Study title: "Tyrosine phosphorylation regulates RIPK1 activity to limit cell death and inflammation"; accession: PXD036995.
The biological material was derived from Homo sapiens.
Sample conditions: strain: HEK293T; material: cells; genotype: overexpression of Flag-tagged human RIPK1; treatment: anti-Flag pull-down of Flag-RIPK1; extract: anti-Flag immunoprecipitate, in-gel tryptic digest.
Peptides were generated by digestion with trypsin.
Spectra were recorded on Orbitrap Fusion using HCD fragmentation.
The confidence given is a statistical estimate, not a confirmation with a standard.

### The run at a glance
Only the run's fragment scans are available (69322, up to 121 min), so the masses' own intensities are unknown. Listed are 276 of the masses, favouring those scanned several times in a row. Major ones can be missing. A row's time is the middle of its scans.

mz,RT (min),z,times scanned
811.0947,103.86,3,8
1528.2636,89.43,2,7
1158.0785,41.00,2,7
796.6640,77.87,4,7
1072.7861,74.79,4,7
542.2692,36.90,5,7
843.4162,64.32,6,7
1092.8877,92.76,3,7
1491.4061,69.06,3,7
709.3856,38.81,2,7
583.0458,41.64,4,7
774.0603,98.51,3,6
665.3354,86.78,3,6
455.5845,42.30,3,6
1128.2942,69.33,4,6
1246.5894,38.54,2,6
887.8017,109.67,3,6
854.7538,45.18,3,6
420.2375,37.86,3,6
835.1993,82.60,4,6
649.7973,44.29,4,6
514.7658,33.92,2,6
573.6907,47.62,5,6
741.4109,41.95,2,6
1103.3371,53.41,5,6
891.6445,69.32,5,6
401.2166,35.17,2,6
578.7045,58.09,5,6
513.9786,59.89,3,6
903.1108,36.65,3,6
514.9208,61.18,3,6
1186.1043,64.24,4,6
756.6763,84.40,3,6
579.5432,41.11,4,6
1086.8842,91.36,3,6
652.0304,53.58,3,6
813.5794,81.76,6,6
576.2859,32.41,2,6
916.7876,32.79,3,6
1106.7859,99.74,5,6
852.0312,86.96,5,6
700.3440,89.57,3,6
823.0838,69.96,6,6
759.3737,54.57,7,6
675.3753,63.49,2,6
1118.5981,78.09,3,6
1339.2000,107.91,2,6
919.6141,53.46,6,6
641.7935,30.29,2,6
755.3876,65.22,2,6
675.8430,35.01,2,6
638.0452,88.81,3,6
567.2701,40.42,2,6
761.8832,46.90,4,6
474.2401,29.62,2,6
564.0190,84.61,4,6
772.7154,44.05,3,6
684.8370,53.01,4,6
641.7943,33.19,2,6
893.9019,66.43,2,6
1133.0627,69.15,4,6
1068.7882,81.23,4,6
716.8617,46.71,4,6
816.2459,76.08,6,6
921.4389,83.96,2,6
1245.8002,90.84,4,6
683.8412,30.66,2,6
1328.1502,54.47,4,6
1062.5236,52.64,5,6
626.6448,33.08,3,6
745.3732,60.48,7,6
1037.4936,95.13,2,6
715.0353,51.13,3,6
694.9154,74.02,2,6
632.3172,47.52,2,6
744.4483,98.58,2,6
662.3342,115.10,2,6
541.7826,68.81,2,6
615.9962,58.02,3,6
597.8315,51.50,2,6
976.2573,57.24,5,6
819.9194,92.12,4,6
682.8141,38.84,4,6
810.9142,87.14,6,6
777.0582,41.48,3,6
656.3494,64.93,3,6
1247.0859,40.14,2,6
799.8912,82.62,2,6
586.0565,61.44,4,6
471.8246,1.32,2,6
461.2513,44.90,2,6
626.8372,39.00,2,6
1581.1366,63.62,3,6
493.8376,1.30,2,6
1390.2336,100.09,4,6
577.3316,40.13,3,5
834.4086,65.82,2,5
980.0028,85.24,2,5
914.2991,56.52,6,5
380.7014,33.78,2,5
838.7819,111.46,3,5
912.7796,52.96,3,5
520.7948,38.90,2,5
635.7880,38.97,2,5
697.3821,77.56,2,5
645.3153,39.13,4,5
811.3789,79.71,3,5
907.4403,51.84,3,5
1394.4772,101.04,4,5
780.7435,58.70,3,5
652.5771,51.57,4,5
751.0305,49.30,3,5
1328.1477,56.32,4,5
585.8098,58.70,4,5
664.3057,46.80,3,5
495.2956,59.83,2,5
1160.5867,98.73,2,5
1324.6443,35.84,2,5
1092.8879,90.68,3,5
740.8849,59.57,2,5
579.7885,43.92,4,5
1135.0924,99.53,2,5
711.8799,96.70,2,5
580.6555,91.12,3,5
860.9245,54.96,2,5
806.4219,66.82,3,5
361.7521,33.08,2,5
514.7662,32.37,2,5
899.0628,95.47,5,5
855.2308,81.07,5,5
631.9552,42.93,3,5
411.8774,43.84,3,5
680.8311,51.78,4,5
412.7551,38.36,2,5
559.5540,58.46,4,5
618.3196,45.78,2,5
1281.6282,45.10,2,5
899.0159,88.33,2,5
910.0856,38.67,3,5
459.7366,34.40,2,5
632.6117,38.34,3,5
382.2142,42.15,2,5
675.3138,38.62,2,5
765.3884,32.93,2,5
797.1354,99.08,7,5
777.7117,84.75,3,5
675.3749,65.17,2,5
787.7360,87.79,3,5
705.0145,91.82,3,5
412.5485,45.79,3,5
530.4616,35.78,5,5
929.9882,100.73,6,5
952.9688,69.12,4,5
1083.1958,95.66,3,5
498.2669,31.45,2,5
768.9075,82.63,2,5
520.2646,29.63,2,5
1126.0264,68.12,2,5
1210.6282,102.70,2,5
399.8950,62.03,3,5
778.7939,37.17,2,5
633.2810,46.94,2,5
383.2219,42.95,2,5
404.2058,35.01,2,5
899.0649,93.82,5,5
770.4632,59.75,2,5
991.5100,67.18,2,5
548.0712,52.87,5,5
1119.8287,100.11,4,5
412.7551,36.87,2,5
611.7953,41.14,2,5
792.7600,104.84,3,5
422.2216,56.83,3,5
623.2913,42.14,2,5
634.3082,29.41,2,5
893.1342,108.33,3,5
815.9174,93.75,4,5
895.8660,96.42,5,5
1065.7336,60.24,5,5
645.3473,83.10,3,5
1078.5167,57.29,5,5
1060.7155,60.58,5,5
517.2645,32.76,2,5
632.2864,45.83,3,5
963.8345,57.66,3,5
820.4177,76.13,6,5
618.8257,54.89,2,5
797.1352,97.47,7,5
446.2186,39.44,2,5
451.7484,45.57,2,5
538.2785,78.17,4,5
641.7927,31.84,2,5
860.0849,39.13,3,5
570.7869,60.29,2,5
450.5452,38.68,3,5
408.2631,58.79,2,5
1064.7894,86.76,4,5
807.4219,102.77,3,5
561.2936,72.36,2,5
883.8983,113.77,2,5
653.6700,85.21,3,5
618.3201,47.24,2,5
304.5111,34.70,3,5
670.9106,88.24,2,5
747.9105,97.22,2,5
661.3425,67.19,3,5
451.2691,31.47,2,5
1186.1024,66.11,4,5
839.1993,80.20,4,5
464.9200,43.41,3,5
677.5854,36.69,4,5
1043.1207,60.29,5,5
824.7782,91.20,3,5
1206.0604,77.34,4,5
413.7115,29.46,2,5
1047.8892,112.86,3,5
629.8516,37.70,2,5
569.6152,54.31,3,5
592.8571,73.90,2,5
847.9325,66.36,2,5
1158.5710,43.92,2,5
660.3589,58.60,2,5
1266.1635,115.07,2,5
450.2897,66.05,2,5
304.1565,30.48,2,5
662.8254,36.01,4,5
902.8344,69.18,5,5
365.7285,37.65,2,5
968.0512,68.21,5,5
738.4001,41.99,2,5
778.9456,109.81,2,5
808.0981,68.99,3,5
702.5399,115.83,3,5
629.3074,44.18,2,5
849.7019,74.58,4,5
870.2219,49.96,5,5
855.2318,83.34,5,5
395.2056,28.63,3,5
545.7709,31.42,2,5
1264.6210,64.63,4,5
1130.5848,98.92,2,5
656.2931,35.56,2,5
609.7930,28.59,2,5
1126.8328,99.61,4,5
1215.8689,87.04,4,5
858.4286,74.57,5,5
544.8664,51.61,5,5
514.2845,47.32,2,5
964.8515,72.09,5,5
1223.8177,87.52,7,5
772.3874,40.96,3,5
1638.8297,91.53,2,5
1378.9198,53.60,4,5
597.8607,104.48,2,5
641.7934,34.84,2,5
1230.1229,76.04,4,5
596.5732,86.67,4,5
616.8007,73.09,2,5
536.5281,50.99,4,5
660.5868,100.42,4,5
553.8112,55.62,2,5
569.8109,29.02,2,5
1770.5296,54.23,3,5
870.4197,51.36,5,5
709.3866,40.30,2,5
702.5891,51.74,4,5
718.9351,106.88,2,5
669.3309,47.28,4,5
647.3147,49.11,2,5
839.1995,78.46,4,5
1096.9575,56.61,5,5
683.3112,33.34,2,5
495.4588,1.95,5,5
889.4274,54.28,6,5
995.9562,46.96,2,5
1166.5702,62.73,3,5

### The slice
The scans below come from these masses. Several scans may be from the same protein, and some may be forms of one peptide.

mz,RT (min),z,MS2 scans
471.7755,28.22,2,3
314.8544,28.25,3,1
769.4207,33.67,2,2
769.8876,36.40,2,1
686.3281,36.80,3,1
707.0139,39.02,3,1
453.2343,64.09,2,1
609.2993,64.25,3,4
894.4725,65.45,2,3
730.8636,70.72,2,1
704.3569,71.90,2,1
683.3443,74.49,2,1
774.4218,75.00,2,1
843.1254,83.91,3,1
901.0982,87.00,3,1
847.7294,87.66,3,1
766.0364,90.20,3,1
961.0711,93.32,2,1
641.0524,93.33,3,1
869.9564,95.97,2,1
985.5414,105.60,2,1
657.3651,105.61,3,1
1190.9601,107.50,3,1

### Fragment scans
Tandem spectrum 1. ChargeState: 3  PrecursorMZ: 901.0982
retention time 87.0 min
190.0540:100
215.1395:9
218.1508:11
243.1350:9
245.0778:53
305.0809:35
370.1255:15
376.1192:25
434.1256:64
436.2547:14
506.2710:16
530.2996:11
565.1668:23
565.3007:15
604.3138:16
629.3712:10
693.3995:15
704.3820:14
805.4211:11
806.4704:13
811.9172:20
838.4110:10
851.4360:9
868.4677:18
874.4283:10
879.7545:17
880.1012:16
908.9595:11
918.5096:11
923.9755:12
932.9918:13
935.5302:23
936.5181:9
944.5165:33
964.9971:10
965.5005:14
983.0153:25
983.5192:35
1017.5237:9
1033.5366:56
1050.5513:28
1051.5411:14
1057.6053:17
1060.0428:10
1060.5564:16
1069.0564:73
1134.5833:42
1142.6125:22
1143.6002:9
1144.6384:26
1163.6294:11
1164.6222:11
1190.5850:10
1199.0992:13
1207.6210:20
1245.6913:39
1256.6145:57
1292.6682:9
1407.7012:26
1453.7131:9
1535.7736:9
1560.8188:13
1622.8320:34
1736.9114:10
What it could be: {"(ac)-M(ox)DEMATTQISKDELDELKEAFAK": "99%"}
Fragment assignments: 218.15: y2, 436.25: y4, 565.30: y5, 693.40: y6, 806.47: y7, 935.53: y8, 1050.55: y9, 1163.63: y10, 1292.67: y11, 1407.70: y12, 1535.77: y13, 1622.83: y14, 811.92: y14++, 868.47: y15++, 983.02: y17++, 1033.54: y18++, 1069.06: y19++, 1134.58: y20++, 1199.10: y21++, 1256.61: y22++, 190.05: b1, 305.08: b2, 434.13: b3, 565.17: b4, 918.51: y8-NH3, 923.98: y16-NH3++, 1060.04: y19-H2O++, 1060.56: y19-NH3++, 1190.59: y21-NH3++, 370.13: b3-CH4SO, 879.75: prec-CH4SO+++, 215.14: int. EL-CO, 243.14: int. EL, 245.08: int. DE, 376.12: int. DEM, 983.52: y17++ isotope

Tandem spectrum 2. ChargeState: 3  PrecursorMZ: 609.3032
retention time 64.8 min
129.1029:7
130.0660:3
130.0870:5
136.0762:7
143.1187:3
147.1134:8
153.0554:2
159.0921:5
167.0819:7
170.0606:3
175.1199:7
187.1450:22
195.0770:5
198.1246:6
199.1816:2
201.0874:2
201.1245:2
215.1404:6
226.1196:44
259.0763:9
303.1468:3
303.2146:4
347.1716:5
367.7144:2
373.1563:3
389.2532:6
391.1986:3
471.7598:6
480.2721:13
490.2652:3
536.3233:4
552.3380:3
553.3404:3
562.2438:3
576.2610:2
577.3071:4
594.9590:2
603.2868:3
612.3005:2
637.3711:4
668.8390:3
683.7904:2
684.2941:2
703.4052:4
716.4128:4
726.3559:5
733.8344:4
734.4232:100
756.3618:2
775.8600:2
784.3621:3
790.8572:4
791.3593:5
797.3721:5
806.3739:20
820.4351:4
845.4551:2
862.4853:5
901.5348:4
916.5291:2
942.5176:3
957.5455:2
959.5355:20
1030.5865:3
What it could be: no confident match

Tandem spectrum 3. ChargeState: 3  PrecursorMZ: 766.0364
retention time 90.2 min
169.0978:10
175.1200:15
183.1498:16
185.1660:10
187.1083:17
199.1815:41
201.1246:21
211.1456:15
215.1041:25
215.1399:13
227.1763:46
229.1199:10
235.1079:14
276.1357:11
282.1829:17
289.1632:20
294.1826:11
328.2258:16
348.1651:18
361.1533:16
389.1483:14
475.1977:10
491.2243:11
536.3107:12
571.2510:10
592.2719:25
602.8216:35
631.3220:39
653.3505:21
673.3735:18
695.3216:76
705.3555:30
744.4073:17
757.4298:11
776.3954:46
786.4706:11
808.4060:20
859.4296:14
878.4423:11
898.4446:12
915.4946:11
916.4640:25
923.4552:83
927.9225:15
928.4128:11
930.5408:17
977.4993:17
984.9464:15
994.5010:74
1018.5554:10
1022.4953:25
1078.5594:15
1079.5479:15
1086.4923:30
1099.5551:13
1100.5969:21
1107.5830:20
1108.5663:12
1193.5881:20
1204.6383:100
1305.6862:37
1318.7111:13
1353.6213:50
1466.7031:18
What it could be: {"VDLNSN(-nh3)GFIC(cam)DYELHELFK": "35%"}
Fragment assignments: 294.18: y2, 536.31: y4, 673.37: y5, 915.49: y7, 1078.56: y8, 1193.59: y9, 1353.62: y10, 1466.70: y11, 927.92: y15++, 984.95: y16++, 215.10: b2, 187.11: a2

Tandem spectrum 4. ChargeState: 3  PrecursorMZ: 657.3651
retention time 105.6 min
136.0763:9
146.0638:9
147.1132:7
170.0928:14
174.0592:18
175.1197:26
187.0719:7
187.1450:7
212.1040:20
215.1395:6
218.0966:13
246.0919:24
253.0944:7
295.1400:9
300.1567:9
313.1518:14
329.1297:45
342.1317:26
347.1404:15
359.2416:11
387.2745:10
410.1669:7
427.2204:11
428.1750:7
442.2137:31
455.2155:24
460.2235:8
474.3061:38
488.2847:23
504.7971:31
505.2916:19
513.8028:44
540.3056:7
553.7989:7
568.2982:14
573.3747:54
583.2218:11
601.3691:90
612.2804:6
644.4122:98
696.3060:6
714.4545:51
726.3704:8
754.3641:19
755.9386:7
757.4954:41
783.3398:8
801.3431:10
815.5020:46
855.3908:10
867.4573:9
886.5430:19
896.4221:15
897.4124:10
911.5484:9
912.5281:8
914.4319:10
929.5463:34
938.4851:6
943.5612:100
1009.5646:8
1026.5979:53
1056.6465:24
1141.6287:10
What it could be: {"NMTIPEDILGEIAVSIVR": "99%"}
Fragment assignments: 175.12: y1, 387.27: y3, 474.31: y4, 573.37: y5, 644.41: y6, 757.50: y7, 886.54: y8, 943.56: y9, 1056.65: y10, 755.94: y14++, 246.09: b2, 347.14: b3, 460.22: b4, 801.34: b7, 914.43: b8, 329.13: b3-H2O, 442.21: b4-H2O, 783.34: b7-H2O, 896.42: b8-H2O, 897.41: b8-NH3, 218.10: a2, 187.07: int. GE, 187.15: int. TI-CO, 215.14: int. TI, 300.16: int. LGE, 342.13: int. PED, 455.22: int. IPED, 568.30: int. PEDIL

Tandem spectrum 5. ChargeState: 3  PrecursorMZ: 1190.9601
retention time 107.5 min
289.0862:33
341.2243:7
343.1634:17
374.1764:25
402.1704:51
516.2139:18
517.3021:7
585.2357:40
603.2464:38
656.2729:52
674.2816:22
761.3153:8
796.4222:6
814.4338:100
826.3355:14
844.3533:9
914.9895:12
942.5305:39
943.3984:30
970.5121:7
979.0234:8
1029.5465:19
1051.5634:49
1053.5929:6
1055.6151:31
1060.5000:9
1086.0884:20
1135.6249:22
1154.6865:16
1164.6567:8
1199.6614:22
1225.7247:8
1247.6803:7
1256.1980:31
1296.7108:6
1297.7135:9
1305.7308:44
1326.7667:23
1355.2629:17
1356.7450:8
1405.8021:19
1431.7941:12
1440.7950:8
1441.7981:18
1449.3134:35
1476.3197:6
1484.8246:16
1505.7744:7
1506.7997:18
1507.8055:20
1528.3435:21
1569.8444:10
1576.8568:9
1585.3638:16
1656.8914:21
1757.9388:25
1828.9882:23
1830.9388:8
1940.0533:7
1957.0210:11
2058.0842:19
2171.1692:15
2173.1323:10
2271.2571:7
What it could be: {"(ac)-MDLNSASTVVLQVLTQATSQDTAVLKPAEEQLK": "99%"}
Fragment assignments: 517.30: y4, 814.43: y7, 942.53: y8, 1055.62: y9, 1154.69: y10, 1225.72: y11, 1326.77: y12, 1441.80: y13, 1569.84: y14, 1656.89: y15, 1757.94: y16, 1828.99: y17, 914.99: y17++, 1957.02: y18, 979.02: y18++, 2058.08: y19, 1029.55: y19++, 2171.17: y20, 1086.09: y20++, 1135.62: y21++, 1199.66: y22++, 1256.20: y23++, 1305.73: y24++, 1355.26: y25++, 1405.80: y26++, 1449.31: y27++, 1484.82: y28++, 1528.34: y29++, 1585.36: y30++, 289.09: b2, 402.17: b3, 516.21: b4, 603.25: b5, 674.28: b6, 761.32: b7, 1060.50: b10, 796.42: y7-H2O, 970.51: y18-NH3++, 1247.68: y23-NH3++, 1296.71: y24-H2O++, 1440.80: y27-NH3++, 1476.32: y28-NH3++, 1576.86: y30-NH3++, 585.24: b5-H2O, 656.27: b6-H2O, 844.35: b8-H2O, 374.18: a3, 343.16: int. DLN

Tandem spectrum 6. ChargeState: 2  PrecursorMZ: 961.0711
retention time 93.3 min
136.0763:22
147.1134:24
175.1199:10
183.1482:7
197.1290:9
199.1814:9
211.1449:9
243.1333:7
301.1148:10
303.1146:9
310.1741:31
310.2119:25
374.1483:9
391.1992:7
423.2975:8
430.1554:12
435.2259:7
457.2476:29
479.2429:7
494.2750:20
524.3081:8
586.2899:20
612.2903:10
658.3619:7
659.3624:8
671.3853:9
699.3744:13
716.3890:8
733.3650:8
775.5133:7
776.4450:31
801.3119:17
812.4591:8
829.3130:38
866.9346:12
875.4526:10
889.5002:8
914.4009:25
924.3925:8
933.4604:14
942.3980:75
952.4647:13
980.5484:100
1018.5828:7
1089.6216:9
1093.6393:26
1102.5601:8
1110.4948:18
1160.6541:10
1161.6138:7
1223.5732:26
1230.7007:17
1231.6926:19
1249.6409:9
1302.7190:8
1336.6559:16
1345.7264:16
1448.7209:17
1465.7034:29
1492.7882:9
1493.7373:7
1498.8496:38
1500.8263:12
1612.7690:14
What it could be: {"LPVLPVAAAAELPPVPGGPR": "99%"}
Fragment assignments: 175.12: y1, 776.45: y8, 1018.58: y10, 1089.62: y11, 1160.65: y12, 1231.69: y13, 1302.72: y14, 1498.85: y16, 211.14: b2, 310.21: b3, 423.30: b4, 183.15: a2

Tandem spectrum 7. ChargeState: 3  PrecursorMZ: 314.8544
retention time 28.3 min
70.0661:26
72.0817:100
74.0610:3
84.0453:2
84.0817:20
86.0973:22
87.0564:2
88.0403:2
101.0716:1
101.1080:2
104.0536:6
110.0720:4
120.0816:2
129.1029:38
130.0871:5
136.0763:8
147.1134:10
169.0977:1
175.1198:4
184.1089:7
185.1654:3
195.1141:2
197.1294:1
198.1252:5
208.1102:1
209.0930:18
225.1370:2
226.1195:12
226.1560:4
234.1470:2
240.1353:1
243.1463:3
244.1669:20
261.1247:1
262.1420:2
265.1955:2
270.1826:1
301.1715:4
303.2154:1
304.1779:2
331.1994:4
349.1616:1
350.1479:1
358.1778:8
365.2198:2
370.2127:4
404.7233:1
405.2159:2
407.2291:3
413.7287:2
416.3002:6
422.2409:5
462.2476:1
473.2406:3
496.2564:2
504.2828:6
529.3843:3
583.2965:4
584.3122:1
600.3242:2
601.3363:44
What it could be: {"VNKPPYPK": "99%"}
Fragment assignments: 147.11: y1, 74.06: y1++, 244.17: y2, 407.23: y3, 504.28: y4, 601.34: y5, 301.17: y5++, 365.22: y6++, 422.24: y7++, 129.10: y1-H2O, 130.09: y1-NH3, 226.16: y2-H2O, 584.31: y5-NH3, 413.73: y7-NH3++, 195.11: int. PP, 243.15: int. NK, 261.12: int. PY, 358.18: int. PPY, 70.07: imm(P), 72.08: imm(V), 84.08: imm(K-NH3), 87.06: imm(N), 101.11: imm(K), 136.08: imm(Y)

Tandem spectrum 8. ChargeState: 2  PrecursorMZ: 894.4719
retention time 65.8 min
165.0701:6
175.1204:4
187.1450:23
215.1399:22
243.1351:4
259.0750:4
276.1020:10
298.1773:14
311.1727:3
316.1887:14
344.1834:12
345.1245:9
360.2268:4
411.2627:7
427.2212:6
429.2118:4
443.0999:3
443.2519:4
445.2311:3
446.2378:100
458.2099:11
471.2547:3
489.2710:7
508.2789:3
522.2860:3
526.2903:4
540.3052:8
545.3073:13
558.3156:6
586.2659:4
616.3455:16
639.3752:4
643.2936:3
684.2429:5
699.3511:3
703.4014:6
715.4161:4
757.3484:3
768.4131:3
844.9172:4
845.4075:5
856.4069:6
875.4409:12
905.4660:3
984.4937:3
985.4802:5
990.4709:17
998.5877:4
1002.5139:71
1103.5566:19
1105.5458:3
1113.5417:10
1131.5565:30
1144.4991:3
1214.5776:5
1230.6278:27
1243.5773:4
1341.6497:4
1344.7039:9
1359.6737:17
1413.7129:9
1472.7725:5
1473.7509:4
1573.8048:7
What it could be: {"TITLEVEPSDTIENVK": "99%"}
Fragment assignments: 360.23: y3, 489.27: y4, 703.40: y6, 905.47: y8, 1002.51: y9, 1131.56: y10, 1230.63: y11, 1359.67: y12, 1472.77: y13, 1573.80: y14, 215.14: b2, 316.19: b3, 558.32: b5, 471.25: y4-H2O, 984.49: y9-H2O, 985.48: y9-NH3, 1113.54: y10-H2O, 1341.65: y12-H2O, 298.18: b3-H2O, 411.26: b4-H2O, 540.31: b5-H2O, 639.38: b6-H2O, 768.41: b7-H2O, 187.15: a2, 243.14: int. LE, 344.18: int. TLE, 443.25: int. TLEV, 643.29: int. PSDTIE

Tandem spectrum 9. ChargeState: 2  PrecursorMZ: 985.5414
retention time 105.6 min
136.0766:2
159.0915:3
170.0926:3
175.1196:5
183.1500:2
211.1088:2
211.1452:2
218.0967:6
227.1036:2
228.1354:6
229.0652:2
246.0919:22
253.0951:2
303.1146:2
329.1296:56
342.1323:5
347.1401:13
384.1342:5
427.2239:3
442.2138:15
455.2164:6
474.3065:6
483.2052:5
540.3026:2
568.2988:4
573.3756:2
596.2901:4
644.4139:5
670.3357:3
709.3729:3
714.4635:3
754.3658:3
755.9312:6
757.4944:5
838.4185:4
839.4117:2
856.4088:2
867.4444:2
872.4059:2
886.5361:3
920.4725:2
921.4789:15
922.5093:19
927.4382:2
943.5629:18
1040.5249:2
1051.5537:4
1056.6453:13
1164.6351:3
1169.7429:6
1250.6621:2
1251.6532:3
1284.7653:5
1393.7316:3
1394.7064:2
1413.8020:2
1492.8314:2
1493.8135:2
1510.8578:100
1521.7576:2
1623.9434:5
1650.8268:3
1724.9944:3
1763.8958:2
Same neutral mass as scan 4, at another charge and at about the same time. The peaks in common include that scan's y4, y5, y6, y7, y8, y9, y10 and y14++.
What it could be: {"NMTIPEDILGEIAVSIVR": "99%"}
Fragment assignments: 175.12: y1, 474.31: y4, 573.38: y5, 644.41: y6, 757.49: y7, 886.54: y8, 943.56: y9, 1056.65: y10, 1169.74: y11, 1284.77: y12, 1413.80: y13, 1510.86: y14, 755.93: y14++, 1623.94: y15, 1724.99: y16, 246.09: b2, 347.14: b3, 229.07: b2-NH3, 329.13: b3-H2O, 442.21: b4-H2O, 218.10: a2, 183.15: int. IP-CO, 211.15: int. IP, 227.10: int. PE, 342.13: int. PED, 455.22: int. IPED, 568.30: int. PEDIL

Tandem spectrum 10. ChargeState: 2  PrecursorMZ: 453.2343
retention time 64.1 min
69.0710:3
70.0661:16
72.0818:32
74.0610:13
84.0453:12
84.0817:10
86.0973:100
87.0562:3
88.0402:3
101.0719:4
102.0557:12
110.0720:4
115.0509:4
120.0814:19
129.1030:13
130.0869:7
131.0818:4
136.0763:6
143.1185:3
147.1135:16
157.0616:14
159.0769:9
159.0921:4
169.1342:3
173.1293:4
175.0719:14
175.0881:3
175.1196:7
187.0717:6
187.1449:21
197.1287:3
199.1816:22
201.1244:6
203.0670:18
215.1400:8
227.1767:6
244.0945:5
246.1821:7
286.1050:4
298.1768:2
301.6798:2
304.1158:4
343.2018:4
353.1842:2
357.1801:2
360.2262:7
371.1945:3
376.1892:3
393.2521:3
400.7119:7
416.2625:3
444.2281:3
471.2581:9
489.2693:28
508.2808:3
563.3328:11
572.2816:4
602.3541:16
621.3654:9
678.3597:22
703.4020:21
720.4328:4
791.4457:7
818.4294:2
Relative to scan 8, the neutral mass is about 882.48 Da lighter. Recurring here: that scan's y3, y4 and y6.
What it could be: {"SDTIENVK": "99%"}
Fragment assignments: 147.11: y1, 246.18: y2, 360.23: y3, 489.27: y4, 602.35: y5, 301.68: y5++, 703.40: y6, 818.43: y7, 203.07: b2, 304.12: b3, 129.10: y1-H2O, 130.09: y1-NH3, 343.20: y3-NH3, 471.26: y4-H2O, 400.71: y7-H2O++, 286.11: b3-H2O, 175.07: a2, 444.23: prec-H2O++, 187.14: int. TI-CO, 197.13: int. TI-H2O, 215.14: int. TI, 244.09: int. EN, 357.18: int. IEN, 72.08: imm(V), 74.06: imm(T), 84.05: imm(E-H2O), 84.08: imm(K-NH3), 86.10: imm(L/I), 87.06: imm(N), 88.04: imm(D), 102.06: imm(E)

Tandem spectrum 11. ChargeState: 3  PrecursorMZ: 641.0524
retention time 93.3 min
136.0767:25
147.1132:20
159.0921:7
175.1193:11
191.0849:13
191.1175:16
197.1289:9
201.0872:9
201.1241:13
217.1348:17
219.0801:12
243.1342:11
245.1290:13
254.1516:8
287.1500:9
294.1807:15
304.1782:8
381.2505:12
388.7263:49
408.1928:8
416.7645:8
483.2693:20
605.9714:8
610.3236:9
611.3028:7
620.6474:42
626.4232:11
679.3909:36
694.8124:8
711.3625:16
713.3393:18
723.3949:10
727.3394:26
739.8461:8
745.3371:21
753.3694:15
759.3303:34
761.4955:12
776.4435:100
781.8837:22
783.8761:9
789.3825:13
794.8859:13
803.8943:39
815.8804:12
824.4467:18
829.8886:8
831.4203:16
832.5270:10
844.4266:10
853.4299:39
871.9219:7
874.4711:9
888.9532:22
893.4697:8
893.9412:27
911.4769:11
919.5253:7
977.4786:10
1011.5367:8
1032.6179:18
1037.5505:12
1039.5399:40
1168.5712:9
What it could be: {"LPVLPVAAAAELPPVPGGPR": "90%"}
Fragment assignments: 175.12: y1, 483.27: y5, 679.39: y7, 776.44: y8, 388.73: y8++, 761.50: b8, 832.53: b9, 1032.62: b11, 254.15: int. VPG, 294.18: int. PPV, 381.25: int. LPVA

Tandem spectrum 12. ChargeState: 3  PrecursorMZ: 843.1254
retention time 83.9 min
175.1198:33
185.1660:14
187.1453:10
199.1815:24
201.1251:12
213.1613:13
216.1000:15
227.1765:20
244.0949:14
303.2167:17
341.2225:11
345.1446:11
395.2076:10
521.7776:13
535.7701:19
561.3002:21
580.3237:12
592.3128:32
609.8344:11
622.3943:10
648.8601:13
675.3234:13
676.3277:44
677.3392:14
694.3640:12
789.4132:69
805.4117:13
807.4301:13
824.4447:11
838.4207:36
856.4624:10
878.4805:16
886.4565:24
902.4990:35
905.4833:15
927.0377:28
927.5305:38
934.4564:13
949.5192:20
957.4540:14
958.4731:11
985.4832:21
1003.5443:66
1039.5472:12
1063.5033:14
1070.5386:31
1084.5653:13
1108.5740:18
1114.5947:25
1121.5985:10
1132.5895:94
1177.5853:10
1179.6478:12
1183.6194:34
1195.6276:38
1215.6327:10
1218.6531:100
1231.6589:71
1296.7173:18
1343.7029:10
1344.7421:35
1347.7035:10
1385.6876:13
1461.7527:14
What it could be: {"VAESC(cam)KPGAGLLLVETLLDEEKR": "99%"}
Fragment assignments: 175.12: y1, 303.22: y2, 561.30: y4, 676.33: y5, 789.41: y6, 395.21: y6++, 902.50: y7, 1003.54: y8, 1132.59: y9, 1231.66: y10, 1344.74: y11, 927.04: y17++, 1114.59: y20++, 675.32: b6, 957.45: b10, 1070.54: b11, 535.77: b11++, 1183.62: b12, 592.31: b12++, 1296.72: b13, 648.86: b13++, 1039.55: b20-H2O++, 185.17: int. LV-CO, 199.18: int. LL-CO, 213.16: int. LV, 227.18: int. LL

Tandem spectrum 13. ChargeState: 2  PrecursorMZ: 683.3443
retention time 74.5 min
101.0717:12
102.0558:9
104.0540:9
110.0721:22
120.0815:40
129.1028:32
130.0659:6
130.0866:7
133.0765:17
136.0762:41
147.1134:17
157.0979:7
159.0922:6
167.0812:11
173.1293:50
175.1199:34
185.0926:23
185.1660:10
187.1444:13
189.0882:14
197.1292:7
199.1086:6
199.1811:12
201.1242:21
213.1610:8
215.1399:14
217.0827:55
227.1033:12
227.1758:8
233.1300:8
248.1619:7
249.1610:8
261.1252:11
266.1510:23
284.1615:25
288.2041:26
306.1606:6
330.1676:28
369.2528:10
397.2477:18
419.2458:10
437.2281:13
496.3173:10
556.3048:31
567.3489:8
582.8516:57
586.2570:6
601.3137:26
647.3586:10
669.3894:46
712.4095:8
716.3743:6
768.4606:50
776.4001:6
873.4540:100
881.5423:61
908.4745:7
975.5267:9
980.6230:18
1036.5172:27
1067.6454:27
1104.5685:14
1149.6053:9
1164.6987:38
What it could be: {"SEIYPELMDLR": "99%"}
Fragment assignments: 175.12: y1, 288.20: y2, 647.36: y5, 776.40: y6, 873.45: y7, 437.23: y7++, 1036.52: y8, 1149.61: y9, 217.08: b2, 330.17: b3, 189.09: a2, 586.26: int. PELMD, 102.06: imm(E), 104.05: imm(M), 136.08: imm(Y)
Probable second peptide in the scan: SLPSVLVIHLMR, charge 2, m/z 682.91; its peaks: 201.12: b2, 306.16: y2, 419.25: y3, 556.30: y4, 669.39: y5, 768.46: y6, 881.54: y7, 1067.65: y9, 1164.70: y10

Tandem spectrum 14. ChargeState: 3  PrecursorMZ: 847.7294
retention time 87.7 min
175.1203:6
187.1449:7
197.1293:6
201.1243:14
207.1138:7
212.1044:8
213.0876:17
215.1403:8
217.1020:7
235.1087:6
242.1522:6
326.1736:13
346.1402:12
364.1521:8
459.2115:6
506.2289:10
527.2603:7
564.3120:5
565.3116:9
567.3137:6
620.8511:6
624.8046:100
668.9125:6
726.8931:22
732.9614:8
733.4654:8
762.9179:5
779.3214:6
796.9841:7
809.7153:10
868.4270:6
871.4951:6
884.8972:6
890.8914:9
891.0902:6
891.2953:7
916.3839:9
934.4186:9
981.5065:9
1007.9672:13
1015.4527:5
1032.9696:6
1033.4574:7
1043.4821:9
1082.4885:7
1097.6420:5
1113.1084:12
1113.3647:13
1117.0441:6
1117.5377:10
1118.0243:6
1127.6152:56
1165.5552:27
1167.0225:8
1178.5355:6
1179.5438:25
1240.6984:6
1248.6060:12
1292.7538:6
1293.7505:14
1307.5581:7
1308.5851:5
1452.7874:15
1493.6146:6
What it could be: {"FSELSEELLWEYVHSGEPM(ox)DK": "90%"}
Fragment assignments: 506.23: y4, 779.32: y7, 916.38: y8, 1015.45: y9, 1178.54: y10, 1307.56: y11, 1493.61: y12, 1032.97: y17++, 235.11: b2, 364.15: b3, 346.14: b3-H2O, 207.11: a2

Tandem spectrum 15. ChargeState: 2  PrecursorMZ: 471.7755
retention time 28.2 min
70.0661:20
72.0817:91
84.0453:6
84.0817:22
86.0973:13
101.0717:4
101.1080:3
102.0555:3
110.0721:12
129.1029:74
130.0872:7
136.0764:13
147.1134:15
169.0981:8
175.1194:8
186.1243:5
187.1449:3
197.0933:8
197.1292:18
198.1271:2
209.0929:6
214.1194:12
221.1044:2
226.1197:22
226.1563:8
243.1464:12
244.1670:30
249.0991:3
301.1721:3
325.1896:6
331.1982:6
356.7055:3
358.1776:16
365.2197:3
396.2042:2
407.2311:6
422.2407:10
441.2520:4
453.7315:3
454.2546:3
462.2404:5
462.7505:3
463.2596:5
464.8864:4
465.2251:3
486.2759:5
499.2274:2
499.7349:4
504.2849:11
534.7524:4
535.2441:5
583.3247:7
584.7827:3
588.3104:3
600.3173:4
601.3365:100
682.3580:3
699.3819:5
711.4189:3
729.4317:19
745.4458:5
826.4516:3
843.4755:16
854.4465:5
Same neutral mass as scan 7, in a different charge state and at about the same time. Shared peaks include scan 7's y1, y2, y3, y4, y5, y5++, y6++ and y7++.
What it could be: {"VNKPPYPK": "99%"}
Fragment assignments: 147.11: y1, 244.17: y2, 407.23: y3, 504.28: y4, 601.34: y5, 301.17: y5++, 729.43: y6, 365.22: y6++, 843.48: y7, 422.24: y7++, 214.12: b2, 699.38: b6, 129.10: y1-H2O, 130.09: y1-NH3, 226.16: y2-H2O, 486.28: y4-H2O, 356.71: y6-NH3++, 826.45: y7-NH3, 197.09: b2-NH3, 325.19: b3-NH3, 682.36: b6-NH3, 186.12: a2, 463.26: prec-NH3++, 243.15: int. NK, 358.18: int. PPY, 70.07: imm(P), 72.08: imm(V), 84.08: imm(K-NH3), 101.11: imm(K), 136.08: imm(Y)

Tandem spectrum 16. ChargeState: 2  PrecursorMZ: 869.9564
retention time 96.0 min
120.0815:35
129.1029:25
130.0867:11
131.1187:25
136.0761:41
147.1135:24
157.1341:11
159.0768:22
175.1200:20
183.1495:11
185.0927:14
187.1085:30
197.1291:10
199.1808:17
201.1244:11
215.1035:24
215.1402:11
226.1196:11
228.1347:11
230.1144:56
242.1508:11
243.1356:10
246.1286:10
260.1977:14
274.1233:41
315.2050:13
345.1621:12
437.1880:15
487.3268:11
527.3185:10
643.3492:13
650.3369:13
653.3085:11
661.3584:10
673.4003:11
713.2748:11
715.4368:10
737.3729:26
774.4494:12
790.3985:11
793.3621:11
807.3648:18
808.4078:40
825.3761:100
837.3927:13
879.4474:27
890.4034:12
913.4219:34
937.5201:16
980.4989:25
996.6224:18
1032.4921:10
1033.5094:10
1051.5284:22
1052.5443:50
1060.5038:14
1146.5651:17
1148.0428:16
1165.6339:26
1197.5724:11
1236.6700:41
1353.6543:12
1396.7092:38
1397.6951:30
What it could be: {"TGAIC(cam)AIDYTWNLLK": "99%"}
Fragment assignments: 147.11: y1, 260.20: y2, 487.33: y4, 673.40: y5, 774.45: y6, 937.52: y7, 1052.54: y8, 1165.63: y9, 1236.67: y10, 1396.71: y11, 159.08: b2, 230.11: b3, 129.10: y1-H2O, 130.09: y1-NH3, 242.15: int. GAI, 345.16: int. AIC(cam), 136.08: imm(Y)

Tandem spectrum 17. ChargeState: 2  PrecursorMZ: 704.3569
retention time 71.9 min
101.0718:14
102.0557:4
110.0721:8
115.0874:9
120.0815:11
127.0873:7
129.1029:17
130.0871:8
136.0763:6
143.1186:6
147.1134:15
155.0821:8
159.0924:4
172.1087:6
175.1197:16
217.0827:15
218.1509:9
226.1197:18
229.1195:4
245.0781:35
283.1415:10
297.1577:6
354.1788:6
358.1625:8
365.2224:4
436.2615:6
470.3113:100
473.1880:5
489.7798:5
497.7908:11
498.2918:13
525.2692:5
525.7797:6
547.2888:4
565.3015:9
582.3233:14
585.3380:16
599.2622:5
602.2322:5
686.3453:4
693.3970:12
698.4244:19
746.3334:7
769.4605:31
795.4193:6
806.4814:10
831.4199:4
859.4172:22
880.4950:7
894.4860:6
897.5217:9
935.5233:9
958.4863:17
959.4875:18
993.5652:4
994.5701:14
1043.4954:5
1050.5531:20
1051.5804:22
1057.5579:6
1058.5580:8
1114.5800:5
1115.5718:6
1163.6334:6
Against scan 1, this peptide measures about 1293.57 Da lighter. The peaks in common include scan 1's y2, y4, y5, y6, y7, y8, y9 and y10.
What it could be: {"DELDELKEAFAK": "99%"}
Fragment assignments: 147.11: y1, 218.15: y2, 365.22: y3, 436.26: y4, 565.30: y5, 693.40: y6, 806.48: y7, 935.52: y8, 1050.55: y9, 525.78: y9++, 1163.63: y10, 582.32: y10++, 245.08: b2, 358.16: b3, 473.19: b4, 602.23: b5, 1043.50: b9, 129.10: y1-H2O, 130.09: y1-NH3, 547.29: y5-H2O, 217.08: a2, 102.06: imm(E), 120.08: imm(F)
Probable second peptide in the scan: AVGM(ox)HSFLVVGPQALDPVVR, charge 3, m/z 703.39; its peaks: 175.12: y1, 470.31: y4, 585.34: y5, 599.26: b6, 698.42: y6, 746.33: b7, 769.46: y7, 859.42: b8, 897.52: y8, 958.49: b9, 994.57: y9, 1057.56: b10, 1114.58: b11

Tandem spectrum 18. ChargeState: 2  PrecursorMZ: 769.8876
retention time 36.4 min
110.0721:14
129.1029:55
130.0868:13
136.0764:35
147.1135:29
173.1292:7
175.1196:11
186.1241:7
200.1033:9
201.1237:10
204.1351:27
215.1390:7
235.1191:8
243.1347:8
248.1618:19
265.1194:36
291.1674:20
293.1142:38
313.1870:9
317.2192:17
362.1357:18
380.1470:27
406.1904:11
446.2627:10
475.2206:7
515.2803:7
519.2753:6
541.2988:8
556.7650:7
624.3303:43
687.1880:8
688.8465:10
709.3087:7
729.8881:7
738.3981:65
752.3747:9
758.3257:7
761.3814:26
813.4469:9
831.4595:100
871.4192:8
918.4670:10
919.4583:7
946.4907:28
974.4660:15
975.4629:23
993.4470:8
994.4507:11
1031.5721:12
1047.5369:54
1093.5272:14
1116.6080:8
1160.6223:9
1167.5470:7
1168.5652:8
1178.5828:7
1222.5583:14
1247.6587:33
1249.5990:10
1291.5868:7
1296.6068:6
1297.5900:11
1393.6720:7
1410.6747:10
What it could be: {"KLEN(deam)C(cam)NYAVELGK": "70%"}
Fragment assignments: 147.11: y1, 204.14: y2, 317.22: y3, 446.26: y4, 1297.59: y11, 1410.67: y12, 1222.56: b10, 129.10: y1-H2O, 130.09: y1-NH3, 186.12: y2-H2O, 136.08: imm(Y)

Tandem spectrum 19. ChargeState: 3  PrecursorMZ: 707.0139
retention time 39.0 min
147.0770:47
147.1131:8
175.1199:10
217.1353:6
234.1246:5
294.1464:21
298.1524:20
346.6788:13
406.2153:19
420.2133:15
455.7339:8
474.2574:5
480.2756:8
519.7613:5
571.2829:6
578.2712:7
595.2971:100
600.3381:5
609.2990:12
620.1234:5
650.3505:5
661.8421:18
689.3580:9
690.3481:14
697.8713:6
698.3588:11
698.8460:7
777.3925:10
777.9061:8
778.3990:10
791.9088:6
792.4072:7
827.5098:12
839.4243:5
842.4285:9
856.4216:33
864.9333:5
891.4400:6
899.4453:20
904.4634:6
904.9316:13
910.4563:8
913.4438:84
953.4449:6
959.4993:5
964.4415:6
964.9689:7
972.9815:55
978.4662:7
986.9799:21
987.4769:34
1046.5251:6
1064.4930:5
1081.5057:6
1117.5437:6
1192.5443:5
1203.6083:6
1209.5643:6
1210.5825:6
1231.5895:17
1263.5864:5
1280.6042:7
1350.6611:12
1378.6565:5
What it could be: unidentified

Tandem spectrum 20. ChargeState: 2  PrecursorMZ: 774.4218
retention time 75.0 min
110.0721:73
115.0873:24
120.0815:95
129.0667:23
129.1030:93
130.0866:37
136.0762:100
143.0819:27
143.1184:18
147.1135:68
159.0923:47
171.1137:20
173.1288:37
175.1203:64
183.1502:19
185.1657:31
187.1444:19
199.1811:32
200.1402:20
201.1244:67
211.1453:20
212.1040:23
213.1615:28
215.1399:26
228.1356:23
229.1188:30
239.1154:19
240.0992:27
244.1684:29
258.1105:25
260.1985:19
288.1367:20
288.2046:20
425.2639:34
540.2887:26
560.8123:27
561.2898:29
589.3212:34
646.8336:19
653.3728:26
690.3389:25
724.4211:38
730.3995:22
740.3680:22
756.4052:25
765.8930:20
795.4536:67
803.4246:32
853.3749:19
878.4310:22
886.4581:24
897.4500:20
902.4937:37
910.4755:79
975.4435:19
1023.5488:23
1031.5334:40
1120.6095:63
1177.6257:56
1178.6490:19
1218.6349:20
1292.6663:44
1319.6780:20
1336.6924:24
What it could be: {"AALDGPLDAALDHLR": "99%"}
Fragment assignments: 175.12: y1, 288.20: y2, 425.26: y3, 540.29: y4, 653.37: y5, 724.42: y6, 795.45: y7, 910.48: y8, 1023.55: y9, 1120.61: y10, 560.81: y10++, 1177.63: y11, 589.32: y11++, 1292.67: y12, 646.83: y12++, 143.08: b2, 115.09: a2, 765.89: prec-NH3++, 258.11: int. DAA, 110.07: imm(H)

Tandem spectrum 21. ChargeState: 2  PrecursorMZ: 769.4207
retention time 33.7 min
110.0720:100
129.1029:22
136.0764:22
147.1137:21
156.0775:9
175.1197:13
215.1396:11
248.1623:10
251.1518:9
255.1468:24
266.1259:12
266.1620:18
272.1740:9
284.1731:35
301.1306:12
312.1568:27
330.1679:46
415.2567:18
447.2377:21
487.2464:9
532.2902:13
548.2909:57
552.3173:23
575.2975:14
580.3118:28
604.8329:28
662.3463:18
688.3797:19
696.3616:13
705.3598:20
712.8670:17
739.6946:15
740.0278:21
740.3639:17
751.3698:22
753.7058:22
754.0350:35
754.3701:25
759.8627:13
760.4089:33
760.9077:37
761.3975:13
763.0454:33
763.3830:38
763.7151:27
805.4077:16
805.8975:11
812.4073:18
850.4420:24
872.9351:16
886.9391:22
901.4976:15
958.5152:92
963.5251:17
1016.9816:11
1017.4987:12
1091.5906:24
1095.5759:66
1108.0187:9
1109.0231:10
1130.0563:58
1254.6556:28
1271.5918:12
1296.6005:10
What it could be: {"LTDIHGNVLQYHK": "90%"}
Fragment assignments: 147.11: y1, 284.17: y2, 447.24: y3, 575.30: y4, 688.38: y5, 901.50: y7, 958.52: y8, 1095.58: y9, 548.29: y9++, 604.83: y10++, 662.35: y11++, 712.87: y12++, 215.14: b2, 330.17: b3, 580.31: b5, 751.37: b7, 850.44: b8, 963.53: b9, 1091.59: b10, 1254.66: b11, 696.36: b12++, 129.10: y1-H2O, 266.16: y2-H2O, 312.16: b3-H2O, 552.32: a5, 760.41: prec-H2O++, 760.91: prec-NH3++, 251.15: int. IH, 301.13: int. YH, 110.07: imm(H), 136.08: imm(Y)

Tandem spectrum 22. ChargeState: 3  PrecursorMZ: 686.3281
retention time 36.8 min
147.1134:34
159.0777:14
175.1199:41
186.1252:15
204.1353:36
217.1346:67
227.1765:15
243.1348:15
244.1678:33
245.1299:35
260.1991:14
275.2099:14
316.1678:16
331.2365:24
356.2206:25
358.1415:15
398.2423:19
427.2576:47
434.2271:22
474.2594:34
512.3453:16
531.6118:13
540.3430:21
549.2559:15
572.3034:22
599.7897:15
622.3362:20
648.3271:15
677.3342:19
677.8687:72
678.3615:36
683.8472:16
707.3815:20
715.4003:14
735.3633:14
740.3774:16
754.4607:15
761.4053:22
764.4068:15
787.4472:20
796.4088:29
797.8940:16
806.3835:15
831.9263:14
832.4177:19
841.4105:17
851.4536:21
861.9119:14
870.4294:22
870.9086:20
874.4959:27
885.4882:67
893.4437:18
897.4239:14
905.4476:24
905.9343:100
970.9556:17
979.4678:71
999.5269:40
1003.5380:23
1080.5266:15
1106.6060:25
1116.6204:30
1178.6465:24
What it could be: {"EVM(ox)SDLEESKYQNAELR": "90%"}
Fragment assignments: 175.12: y1, 740.38: y12++, 797.89: y13++, 841.41: y14++, 1003.54: y8-H2O, 358.14: b3-H2O

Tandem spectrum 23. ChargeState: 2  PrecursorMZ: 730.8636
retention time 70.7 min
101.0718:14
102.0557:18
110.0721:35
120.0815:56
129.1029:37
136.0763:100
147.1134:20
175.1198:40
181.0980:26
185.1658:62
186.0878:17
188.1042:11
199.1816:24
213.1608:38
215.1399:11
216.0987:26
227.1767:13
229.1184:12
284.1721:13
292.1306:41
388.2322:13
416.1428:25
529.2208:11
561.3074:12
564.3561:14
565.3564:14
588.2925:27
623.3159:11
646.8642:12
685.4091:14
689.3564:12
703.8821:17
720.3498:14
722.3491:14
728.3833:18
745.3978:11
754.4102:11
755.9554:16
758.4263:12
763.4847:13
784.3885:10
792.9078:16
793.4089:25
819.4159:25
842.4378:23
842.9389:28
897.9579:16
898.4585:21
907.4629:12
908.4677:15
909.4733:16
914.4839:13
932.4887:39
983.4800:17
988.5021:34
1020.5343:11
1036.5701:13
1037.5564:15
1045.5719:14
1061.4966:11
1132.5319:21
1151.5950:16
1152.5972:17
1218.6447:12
What it could be: {"ANDDIIVNW(diox)VNR": "85%"}
Fragment assignments: 175.12: y1, 388.23: y3, 720.35: y5, 819.42: y6, 932.49: y7, 1045.57: y8, 186.09: b2, 416.14: b4, 529.22: b5, 588.29: y4-H2O, 722.35: prec-NH3++

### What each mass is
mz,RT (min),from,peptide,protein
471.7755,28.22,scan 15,VNKPPYPK,PLS3 (or a close relative)
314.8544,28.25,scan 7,VNKPPYPK,PLS3 (or a close relative)
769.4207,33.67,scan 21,LTDIHGNVLQYHK,BPNT1
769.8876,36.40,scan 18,KLEN(deam)C(cam)NYAVELGK (uncertain),"PLS3 (or a close relative), if the peptide is right"
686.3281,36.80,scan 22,EVM(ox)SDLEESKYQNAELR,AMPD2
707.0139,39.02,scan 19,unknown,-
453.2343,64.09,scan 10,SDTIENVK,UBA52 (or a close relative)
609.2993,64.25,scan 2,unknown,-
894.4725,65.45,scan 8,TITLEVEPSDTIENVK,UBA52 (or a close relative)
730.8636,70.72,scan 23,ANDDIIVNW(diox)VNR,PLS3
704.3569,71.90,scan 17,DELDELKEAFAK,PLS3
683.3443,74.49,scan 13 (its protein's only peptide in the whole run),SEIYPELMDLR,GPCPD1 (rests on one peptide)
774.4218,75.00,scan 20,AALDGPLDAALDHLR,KIF1A
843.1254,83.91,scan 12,VAESC(cam)KPGAGLLLVETLLDEEKR,ASMTL
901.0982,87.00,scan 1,(ac)-M(ox)DEMATTQISKDELDELKEAFAK,PLS3
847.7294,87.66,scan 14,FSELSEELLWEYVHSGEPM(ox)DK,ASMTL
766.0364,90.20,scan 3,VDLNSN(-nh3)GFIC(cam)DYELHELFK (only a guess),"PLS3, if the peptide is right"
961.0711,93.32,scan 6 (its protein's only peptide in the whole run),LPVLPVAAAAELPPVPGGPR,ENDOG (rests on one peptide)
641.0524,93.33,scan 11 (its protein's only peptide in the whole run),LPVLPVAAAAELPPVPGGPR,ENDOG (rests on one peptide)
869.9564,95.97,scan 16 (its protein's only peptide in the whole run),TGAIC(cam)AIDYTWNLLK,PTPN12 (rests on one peptide)
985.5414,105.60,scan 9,NMTIPEDILGEIAVSIVR,MAP2K3
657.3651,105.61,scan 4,NMTIPEDILGEIAVSIVR,MAP2K3
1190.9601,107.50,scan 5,(ac)-MDLNSASTVVLQVLTQATSQDTAVLKPAEEQLK,IPO11

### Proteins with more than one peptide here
- Scans 1, 7, 15, 17 and 23: 4 peptides of Plastin-3 (PLS3, P13797). These scans cover residues 1-23, 445-452 and 519-530 of its 630 residues. 1 of the peptides could also come from a close relative. Scans 3 and 18 may belong here too.
- Scans 8 and 10: 2 peptides of Ubiquitin-ribosomal protein eL40 fusion protein (UBA52, P62987). These scans cover residues 12-27 of its 128 residues. Each could also come from a close relative.
- Scans 12 and 14: 2 peptides of Probable bifunctional dTTP/UTP pyrophosphatase/methyltransferase protein (ASMTL, O95671). These scans cover residues 152-172 and 542-564 of its 621 residues.